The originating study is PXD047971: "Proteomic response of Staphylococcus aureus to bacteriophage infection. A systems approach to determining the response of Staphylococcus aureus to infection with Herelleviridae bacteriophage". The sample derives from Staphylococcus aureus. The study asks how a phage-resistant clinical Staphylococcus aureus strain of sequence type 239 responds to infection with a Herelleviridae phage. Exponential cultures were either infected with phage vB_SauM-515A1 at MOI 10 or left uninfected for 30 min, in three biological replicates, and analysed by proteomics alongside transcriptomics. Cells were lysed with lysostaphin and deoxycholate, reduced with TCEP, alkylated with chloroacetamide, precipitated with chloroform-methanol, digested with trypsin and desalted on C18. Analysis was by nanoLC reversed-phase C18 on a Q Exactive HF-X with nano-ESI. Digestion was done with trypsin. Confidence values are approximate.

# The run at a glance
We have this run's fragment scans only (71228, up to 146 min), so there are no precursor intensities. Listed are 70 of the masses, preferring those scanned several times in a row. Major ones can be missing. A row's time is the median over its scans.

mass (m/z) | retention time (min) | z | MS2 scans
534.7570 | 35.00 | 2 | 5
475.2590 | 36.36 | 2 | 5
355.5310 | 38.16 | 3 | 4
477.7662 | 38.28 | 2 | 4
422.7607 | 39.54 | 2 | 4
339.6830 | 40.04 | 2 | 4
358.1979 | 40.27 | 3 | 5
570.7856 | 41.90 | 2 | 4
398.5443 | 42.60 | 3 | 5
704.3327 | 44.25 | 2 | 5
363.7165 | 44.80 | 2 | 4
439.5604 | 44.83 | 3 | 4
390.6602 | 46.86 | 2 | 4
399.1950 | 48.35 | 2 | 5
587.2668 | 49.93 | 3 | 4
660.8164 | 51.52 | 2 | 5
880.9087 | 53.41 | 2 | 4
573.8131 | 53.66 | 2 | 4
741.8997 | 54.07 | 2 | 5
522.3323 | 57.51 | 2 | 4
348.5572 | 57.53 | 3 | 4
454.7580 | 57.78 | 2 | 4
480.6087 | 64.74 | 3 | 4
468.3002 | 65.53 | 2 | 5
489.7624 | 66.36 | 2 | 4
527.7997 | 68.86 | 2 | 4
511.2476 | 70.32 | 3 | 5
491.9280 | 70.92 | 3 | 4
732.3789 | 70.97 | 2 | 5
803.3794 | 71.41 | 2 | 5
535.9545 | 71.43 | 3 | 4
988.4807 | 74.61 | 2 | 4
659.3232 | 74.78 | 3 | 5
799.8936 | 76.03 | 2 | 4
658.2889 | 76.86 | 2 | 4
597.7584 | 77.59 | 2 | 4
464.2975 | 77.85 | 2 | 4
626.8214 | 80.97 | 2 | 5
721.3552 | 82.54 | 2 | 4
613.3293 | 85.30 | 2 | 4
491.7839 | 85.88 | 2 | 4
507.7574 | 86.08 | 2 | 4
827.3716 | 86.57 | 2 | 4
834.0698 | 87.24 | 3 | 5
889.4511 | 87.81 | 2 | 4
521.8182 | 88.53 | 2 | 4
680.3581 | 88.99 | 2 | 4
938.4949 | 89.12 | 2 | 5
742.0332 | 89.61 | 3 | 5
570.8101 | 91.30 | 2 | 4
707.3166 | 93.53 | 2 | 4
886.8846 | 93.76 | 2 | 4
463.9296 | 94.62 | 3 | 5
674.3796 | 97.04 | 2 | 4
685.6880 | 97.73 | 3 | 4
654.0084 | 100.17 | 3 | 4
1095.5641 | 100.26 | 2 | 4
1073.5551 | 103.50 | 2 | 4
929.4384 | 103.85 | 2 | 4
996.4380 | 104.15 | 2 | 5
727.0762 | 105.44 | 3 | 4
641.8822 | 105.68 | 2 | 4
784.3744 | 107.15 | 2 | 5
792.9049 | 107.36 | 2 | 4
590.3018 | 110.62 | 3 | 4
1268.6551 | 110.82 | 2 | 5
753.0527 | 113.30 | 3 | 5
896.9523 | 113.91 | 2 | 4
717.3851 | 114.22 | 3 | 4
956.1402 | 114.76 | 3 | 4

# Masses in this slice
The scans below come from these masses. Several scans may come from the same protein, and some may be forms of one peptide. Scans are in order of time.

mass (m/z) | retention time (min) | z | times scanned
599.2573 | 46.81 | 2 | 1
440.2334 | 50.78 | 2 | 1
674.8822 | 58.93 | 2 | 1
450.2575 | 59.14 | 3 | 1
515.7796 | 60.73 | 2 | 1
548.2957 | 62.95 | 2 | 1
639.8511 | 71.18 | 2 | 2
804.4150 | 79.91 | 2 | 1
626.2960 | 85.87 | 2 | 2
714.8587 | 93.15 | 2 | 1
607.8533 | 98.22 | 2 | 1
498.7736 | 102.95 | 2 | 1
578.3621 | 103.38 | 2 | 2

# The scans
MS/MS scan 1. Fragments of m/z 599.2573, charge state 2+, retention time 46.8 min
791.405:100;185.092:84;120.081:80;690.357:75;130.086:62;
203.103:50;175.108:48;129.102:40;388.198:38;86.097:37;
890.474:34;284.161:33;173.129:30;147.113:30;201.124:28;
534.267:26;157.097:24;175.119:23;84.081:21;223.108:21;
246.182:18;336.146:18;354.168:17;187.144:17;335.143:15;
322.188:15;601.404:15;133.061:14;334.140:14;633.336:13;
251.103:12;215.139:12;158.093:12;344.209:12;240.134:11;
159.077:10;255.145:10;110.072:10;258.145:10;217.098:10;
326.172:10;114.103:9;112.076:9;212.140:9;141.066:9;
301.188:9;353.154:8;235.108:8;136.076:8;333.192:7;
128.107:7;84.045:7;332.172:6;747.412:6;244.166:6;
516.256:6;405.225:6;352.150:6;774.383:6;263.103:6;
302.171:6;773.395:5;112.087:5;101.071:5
Peptide: FDDDEDKWK
Probability correct: 0.90
Also possible: none close
Fragment matches:
84.045: imm. E-H2O
84.081: imm. K-NH3
120.081: imm. F
129.102: y1-H2O
130.086: y1-NH3
147.113: y1
235.108: a2
263.103: b2
333.192: y2

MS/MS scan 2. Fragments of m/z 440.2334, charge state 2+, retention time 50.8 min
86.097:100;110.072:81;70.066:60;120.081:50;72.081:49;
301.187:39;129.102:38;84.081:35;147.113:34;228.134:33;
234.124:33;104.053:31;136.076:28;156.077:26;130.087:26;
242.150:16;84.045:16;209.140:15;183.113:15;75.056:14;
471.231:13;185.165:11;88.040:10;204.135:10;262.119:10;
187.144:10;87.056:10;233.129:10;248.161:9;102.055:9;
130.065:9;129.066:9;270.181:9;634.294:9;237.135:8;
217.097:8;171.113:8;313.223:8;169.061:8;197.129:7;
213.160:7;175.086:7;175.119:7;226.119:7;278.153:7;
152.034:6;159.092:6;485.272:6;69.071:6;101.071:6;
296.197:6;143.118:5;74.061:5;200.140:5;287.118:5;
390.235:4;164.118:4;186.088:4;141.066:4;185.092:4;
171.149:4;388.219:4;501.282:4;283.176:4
Peptide: INFDAATK
Probability correct: 0.65
Also possible: none close
Fragment matches:
74.061: imm. T
84.081: imm. K-NH3
86.097: imm. L/I
87.056: imm. N
88.040: imm. D
120.081: imm. F
129.102: y1-H2O
130.087: y1-NH3
147.113: y1
200.140: a2
228.134: b2
248.161: y2
301.187: y3-H2O
390.235: y4

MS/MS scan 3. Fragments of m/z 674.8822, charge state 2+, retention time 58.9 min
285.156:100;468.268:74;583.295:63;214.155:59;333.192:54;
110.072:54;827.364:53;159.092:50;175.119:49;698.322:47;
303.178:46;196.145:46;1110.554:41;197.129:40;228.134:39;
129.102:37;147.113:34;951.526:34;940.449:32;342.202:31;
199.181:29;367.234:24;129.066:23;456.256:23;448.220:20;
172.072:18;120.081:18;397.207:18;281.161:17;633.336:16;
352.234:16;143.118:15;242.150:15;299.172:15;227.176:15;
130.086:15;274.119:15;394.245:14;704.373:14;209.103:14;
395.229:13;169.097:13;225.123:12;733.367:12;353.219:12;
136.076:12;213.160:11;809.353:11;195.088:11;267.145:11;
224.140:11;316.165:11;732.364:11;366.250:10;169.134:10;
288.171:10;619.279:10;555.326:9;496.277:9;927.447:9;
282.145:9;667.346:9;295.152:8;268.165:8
Peptide: INGIPAVEVHATK
Probability correct: 0.99
Also possible: none close
Fragment matches:
110.072: imm. H
129.102: y1-H2O
130.086: y1-NH3
147.113: y1
228.134: b2
267.145: b3-H2O
268.165: GIP internal
285.156: b3
397.207: PAVE internal
456.256: y4
496.277: PAVEV internal
555.326: y5
633.336: PAVEVH internal
667.346: y6-NH3
951.526: y9

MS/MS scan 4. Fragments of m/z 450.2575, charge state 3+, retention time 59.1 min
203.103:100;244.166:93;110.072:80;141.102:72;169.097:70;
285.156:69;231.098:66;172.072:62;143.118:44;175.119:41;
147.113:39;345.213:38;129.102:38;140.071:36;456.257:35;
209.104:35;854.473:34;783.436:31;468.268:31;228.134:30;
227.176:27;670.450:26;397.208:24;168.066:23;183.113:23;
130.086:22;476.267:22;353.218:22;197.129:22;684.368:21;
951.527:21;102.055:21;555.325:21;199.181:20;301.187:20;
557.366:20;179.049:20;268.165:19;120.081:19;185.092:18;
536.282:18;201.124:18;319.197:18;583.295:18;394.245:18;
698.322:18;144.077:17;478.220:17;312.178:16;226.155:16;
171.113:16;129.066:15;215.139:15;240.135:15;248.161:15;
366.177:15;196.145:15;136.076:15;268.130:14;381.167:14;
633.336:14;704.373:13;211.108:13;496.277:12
Same neutral mass as scan 3, in a different charge state and at about the same time. Shared peaks include that scan's b2, b3, y1, y4, y5 and y9.
Peptide: INGIPAVEVHATK
Probability correct: 0.99
Also possible: none close
Fragment matches:
102.055: imm. E
110.072: imm. H
129.102: y1-H2O
130.086: y1-NH3
147.113: y1
211.108: b2-NH3
228.134: b2
248.161: y2
268.130: b3-NH3
268.165: GIP internal
285.156: b3
301.187: y3-H2O
319.197: y3
366.177: EVH internal
397.208: PAVE internal
456.257: y4
476.267: y9^2
496.277: PAVEV internal
555.325: y5
633.336: PAVEVH internal
684.368: y6
783.436: y7
854.473: y8
951.527: y9

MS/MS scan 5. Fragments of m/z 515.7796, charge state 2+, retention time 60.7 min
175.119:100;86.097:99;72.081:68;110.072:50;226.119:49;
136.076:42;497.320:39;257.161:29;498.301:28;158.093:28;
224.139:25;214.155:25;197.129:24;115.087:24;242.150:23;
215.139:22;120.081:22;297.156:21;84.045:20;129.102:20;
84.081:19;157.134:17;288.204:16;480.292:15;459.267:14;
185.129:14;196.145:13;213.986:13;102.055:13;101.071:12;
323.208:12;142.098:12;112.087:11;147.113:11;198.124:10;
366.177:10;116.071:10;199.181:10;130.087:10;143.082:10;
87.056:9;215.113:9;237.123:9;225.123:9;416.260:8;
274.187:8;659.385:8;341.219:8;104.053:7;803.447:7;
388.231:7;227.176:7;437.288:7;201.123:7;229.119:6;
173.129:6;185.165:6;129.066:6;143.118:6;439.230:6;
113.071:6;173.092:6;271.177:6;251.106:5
Peptide: ELESLAGVGR
Probability correct: 0.90
Also possible: none close
Fragment matches:
72.081: imm. V
84.045: imm. E-H2O
86.097: imm. L/I
102.055: a1
112.087: imm. R-NH3
158.093: y1-NH3
175.119: y1
215.113: y2-NH3
215.139: a2
225.123: b2-H2O
242.150: LAG internal
341.219: LAGV internal
388.231: y4
459.267: y5
659.385: y7

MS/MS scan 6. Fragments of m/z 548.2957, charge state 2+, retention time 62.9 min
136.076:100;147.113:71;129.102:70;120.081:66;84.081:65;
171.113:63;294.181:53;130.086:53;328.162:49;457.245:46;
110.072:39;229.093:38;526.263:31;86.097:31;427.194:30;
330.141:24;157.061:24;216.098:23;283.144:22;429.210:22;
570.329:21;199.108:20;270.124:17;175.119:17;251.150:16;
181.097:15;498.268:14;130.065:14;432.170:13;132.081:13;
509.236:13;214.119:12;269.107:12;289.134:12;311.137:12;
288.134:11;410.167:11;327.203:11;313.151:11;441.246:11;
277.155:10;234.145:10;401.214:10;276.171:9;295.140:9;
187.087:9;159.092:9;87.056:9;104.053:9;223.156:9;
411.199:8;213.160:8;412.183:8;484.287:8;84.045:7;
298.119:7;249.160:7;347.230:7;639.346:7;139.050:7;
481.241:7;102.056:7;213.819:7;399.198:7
Peptide: PTNNVIYFK
Probability correct: 0.99
Also possible: none close
Fragment matches:
84.081: imm. K-NH3
86.097: imm. L/I
87.056: imm. N
120.081: imm. F
129.102: y1-H2O
130.086: y1-NH3
136.076: imm. Y
147.113: y1
171.113: a2
181.097: b2-H2O
199.108: b2
213.160: VI internal
214.119: NV internal
216.098: TN internal
229.093: NN internal
276.171: y2-H2O
277.155: y2-NH3
283.144: YF-CO internal
294.181: y2
295.140: b3-H2O
311.137: YF internal
313.151: b3
327.203: NVI internal
328.162: NNV internal
330.141: TNN internal
399.198: a4
410.167: b4-NH3
427.194: b4
429.210: TNNV internal
441.246: NNVI internal
457.245: y3
498.268: a5
509.236: b5-NH3
526.263: b5
570.329: y4
639.346: b6

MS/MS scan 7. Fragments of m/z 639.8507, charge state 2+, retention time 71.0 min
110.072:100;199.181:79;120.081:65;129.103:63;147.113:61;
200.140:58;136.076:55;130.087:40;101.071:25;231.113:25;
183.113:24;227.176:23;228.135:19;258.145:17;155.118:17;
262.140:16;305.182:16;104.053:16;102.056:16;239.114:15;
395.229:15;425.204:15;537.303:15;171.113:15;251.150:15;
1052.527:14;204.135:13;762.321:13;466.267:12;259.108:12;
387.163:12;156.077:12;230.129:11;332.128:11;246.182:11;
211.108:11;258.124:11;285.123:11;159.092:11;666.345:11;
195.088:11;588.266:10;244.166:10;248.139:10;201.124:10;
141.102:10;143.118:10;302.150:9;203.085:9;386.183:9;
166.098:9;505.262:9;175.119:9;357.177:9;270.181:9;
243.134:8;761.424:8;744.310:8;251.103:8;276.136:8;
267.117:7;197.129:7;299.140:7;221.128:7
Peptide: IIADSIEAGYVK
Probability correct: 0.50
Also possible: LIADSIEAGYVK, probability 0.50
Fragment matches under the best match:
102.056: imm. E
129.103: y1-H2O
130.087: y1-NH3
136.076: imm. Y
147.113: y1
199.181: a2
227.176: b2
246.182: y2
395.229: b4-H2O
466.267: y4
537.303: y5
666.345: y6
761.424: y7-H2O
1052.527: y10

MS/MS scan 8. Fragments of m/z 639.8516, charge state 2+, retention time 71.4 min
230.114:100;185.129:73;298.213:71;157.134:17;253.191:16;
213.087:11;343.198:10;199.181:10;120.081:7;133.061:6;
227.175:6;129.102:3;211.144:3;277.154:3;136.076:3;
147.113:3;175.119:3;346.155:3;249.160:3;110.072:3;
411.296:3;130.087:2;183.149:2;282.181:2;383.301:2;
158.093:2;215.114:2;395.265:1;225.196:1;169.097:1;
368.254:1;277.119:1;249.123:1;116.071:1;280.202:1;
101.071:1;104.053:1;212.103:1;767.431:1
Peptide: IIADSIEAGYVK
Probability correct: 0.45
Also possible: LIADSIEAGYVK, probability 0.45
Fragment matches under the best match:
129.102: y1-H2O
130.087: y1-NH3
136.076: imm. Y
147.113: y1
199.181: a2
227.175: b2
280.202: b3-H2O
298.213: b3

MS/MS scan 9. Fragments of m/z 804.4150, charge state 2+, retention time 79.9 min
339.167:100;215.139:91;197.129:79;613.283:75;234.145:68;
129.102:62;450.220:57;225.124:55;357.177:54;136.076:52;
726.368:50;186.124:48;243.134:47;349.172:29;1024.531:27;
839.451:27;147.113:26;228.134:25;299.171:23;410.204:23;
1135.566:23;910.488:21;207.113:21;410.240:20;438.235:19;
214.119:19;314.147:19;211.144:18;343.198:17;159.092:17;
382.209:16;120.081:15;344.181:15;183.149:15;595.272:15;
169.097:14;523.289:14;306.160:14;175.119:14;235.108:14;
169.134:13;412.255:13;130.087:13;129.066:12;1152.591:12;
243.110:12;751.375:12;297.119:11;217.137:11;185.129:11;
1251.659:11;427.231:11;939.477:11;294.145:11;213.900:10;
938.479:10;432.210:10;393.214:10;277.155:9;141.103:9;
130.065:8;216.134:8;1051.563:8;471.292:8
Peptide: ELNVQNALLYTDSK
Probability correct: 0.99
Also possible: none close
Fragment matches:
129.102: y1-H2O
130.087: y1-NH3
136.076: imm. Y
147.113: y1
185.129: AL internal
186.124: NV-CO internal
214.119: NV internal
215.139: a2
216.134: y2-H2O
225.124: b2-H2O
228.134: LN internal
234.145: y2
243.110: QN internal
243.134: b2
277.155: LY internal
299.171: NAL internal
314.147: QNA internal
339.167: b3-H2O
349.172: y3
357.177: b3
412.255: NALL internal
427.231: QNAL internal
432.210: y4-H2O
438.235: b4-H2O
450.220: y4
595.272: y5-H2O
613.283: y5
726.368: y6
751.375: b7-H2O
839.451: y7
910.488: y8
1024.531: y9
1135.566: y10-NH3
1152.591: y10
1251.659: y11

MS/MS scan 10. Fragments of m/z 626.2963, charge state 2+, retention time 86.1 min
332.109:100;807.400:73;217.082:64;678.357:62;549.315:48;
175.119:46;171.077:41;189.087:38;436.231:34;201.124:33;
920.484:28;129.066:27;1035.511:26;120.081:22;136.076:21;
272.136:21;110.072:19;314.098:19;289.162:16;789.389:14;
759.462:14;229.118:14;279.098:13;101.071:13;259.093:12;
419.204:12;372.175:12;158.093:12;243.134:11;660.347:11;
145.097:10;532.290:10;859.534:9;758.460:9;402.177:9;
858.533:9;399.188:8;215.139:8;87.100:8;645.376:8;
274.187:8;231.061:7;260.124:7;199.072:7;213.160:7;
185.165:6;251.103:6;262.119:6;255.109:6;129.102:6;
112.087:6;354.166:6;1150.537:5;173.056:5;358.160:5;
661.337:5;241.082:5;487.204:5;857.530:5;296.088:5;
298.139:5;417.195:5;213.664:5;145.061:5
Peptide: TDDLEELFNR
Probability correct: 0.99
Also possible: none close
Fragment matches:
112.087: imm. R-NH3
120.081: imm. F
158.093: y1-NH3
175.119: y1
189.087: a2
199.072: b2-H2O
201.124: DL-CO internal
215.139: LE-CO internal
217.082: b2
229.118: DL internal
231.061: DD internal
241.082: EE-H2O internal
243.134: LE internal
259.093: EE internal
262.119: FN internal
272.136: y2-NH3
289.162: y2
314.098: b3-H2O
332.109: b3
354.166: LEE-H2O internal
358.160: DLE internal
372.175: LEE internal
419.204: y3-NH3
436.231: y3
487.204: DLEE internal
532.290: y4-NH3
549.315: y4
660.347: y5-H2O
661.337: y5-NH3
678.357: y5
789.389: y6-H2O
807.400: y6
920.484: y7
1035.511: y8
1150.537: y9

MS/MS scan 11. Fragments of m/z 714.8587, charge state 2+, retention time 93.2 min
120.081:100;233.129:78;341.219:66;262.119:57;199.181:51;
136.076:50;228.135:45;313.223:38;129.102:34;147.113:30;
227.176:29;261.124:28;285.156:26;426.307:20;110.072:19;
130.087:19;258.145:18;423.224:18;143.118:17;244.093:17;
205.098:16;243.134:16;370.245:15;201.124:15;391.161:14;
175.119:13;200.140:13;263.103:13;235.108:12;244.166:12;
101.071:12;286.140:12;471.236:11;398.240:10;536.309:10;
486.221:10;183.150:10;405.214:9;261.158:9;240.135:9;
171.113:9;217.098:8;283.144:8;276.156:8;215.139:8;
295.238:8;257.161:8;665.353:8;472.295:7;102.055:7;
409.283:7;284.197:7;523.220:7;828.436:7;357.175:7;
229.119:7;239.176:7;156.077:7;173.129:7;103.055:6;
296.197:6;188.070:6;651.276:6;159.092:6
Peptide: PYFDQIEIFEK
Probability correct: 0.99
Also possible: none close
Fragment matches:
101.071: imm. Q
102.055: imm. E
120.081: imm. F
129.102: y1-H2O
130.087: y1-NH3
136.076: imm. Y
147.113: y1
233.129: a2
258.145: y2-H2O
261.124: b2
276.156: y2
357.175: DQI internal
391.161: FDQ internal
405.214: y3-H2O
423.224: y3
486.221: DQIE internal
523.220: b4
536.309: y4
651.276: b5
665.353: y5

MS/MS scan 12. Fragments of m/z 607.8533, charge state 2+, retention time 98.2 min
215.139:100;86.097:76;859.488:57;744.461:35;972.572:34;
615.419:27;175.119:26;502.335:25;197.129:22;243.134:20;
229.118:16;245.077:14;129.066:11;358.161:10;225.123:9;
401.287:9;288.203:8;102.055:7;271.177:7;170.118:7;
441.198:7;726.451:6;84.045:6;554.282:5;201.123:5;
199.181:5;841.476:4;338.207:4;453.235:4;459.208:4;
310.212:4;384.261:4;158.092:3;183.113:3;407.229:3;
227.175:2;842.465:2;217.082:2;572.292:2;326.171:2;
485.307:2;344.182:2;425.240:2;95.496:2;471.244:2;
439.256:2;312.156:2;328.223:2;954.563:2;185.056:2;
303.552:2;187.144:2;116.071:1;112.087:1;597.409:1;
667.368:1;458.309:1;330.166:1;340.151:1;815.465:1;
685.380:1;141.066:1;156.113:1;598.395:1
Peptide: EIIDELTLLR
Probability correct: 0.99
Also possible: none close
Fragment matches:
84.045: imm. E-H2O
86.097: imm. L/I
102.055: a1
112.087: imm. R-NH3
158.092: y1-NH3
175.119: y1
199.181: II-CO internal
201.123: ID-CO internal
215.139: a2
217.082: DE-CO internal
225.123: b2-H2O
227.175: II internal
229.118: ID internal
243.134: b2
245.077: DE internal
271.177: y2-NH3
288.203: y2
326.171: ELT-H2O internal
328.223: a3
338.207: b3-H2O
340.151: IDE-H2O internal
344.182: ELT internal
358.161: IDE internal
384.261: y3-NH3
401.287: y3
453.235: b4-H2O
459.208: DELT internal
471.244: b4
485.307: y4-NH3
502.335: y4
597.409: y5-H2O
598.395: y5-NH3
615.419: y5
726.451: y6-H2O
744.461: y6
841.476: y7-H2O
842.465: y7-NH3
859.488: y7
954.563: y8-H2O
972.572: y8

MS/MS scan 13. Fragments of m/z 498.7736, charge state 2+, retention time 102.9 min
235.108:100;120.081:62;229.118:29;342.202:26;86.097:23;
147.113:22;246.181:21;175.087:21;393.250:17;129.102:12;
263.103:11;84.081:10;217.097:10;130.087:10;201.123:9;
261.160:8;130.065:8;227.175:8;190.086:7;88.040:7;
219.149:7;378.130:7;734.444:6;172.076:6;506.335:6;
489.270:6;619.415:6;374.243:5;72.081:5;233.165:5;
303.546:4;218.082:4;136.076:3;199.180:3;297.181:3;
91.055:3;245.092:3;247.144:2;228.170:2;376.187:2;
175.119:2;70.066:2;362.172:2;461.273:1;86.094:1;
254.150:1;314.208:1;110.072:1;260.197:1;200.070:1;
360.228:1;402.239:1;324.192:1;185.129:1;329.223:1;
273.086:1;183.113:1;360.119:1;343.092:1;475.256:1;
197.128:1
Peptide: DFDLLFVK
Probability correct: 0.99
Also possible: none close
Fragment matches:
72.081: imm. V
84.081: imm. K-NH3
86.097: imm. L/I
88.040: a1
120.081: imm. F
129.102: y1-H2O
130.087: y1-NH3
147.113: y1
199.180: LL-CO internal
201.123: DL-CO internal
219.149: FV-CO internal
227.175: LL internal
228.170: y2-H2O
229.118: DL internal
233.165: LF-CO internal
235.108: a2
245.092: b2-H2O
246.181: y2
247.144: FV internal
261.160: LF internal
263.103: b2
342.202: DLL internal
360.119: b3-H2O
360.228: LFV internal
374.243: LLF internal
376.187: FDL internal
378.130: b3
393.250: y3
489.270: FDLL internal
506.335: y4
619.415: y5
734.444: y6

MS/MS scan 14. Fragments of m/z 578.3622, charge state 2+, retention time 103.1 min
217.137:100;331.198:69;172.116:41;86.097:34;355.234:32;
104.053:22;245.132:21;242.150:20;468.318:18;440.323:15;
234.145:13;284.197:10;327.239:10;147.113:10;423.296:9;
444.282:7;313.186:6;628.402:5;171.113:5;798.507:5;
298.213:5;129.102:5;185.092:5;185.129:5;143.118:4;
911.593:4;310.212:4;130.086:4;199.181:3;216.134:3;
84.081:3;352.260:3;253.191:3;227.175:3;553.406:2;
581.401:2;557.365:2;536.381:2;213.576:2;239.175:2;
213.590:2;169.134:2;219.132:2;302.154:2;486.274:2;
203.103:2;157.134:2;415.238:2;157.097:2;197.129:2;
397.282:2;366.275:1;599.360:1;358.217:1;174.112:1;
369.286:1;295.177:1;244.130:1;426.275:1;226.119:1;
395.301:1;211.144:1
Peptide: MILGLALIPSK
Probability correct: 0.99
Also possible: none close
Fragment matches:
84.081: imm. K-NH3
86.097: imm. L/I
104.053: imm. M
129.102: y1-H2O
130.086: y1-NH3
143.118: LG-CO internal
147.113: y1
157.097: PS-CO internal
157.134: LA-CO internal
171.113: LG internal
185.092: PS internal
185.129: LA internal
199.181: IL-CO internal
211.144: IP internal
216.134: y2-H2O
217.137: a2
227.175: IL internal
234.145: y2
242.150: GLA internal
245.132: b2
284.197: ILG internal
298.213: LAL internal
313.186: y3-H2O
331.198: y3
355.234: LGLA internal
358.217: b3
397.282: ILGL internal
415.238: b4
426.275: y4-H2O
444.282: y4
557.365: y5
599.360: b6
628.402: y6
798.507: y8
911.593: y9

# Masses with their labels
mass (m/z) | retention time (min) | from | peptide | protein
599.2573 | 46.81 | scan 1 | FDDDEDKWK | SAV1015
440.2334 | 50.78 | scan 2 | INFDAATK (uncertain) | Ribonuclease HI family protein (A0A6B3IN55), if the peptide is right
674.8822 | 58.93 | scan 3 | INGIPAVEVHATK | SAV1015
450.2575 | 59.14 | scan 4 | INGIPAVEVHATK | SAV1015
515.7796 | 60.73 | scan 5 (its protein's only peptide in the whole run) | ELESLAGVGR | nth (rests on one peptide)
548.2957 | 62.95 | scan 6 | PTNNVIYFK | SAV1015
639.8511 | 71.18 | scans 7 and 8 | IIADSIEAGYVK (I or L uncertain) | Ribonuclease HI family protein (A0A6B3IN55)
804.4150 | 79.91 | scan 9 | ELNVQNALLYTDSK | Ribonuclease HI family protein (A0A6B3IN55)
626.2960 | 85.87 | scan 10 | TDDLEELFNR | SAV1015
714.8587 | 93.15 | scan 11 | PYFDQIEIFEK | Ribonuclease HI family protein (A0A6B3IN55)
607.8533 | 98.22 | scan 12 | EIIDELTLLR | SAV1015
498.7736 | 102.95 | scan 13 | DFDLLFVK | Ribonuclease HI family protein (A0A6B3IN55)
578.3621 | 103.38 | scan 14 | MILGLALIPSK | SAV1015

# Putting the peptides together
- Scans 1, 3, 4, 6, 10, 12 and 14: 6 peptides of Putative phosphoesterase SAV1015 (SAV1015, Q99V77). These scans cover residues 1-11, 59-71, 77-85, 89-98 and 143-161 of its 169 residues.
- Scans 7, 8, 9, 11 and 13: 4 peptides of Ribonuclease HI family protein (G0004_06175, A0A6B3IN55). These scans cover residues 58-83 and 89-107 of its 133 residues. Scan 2 may belong here too.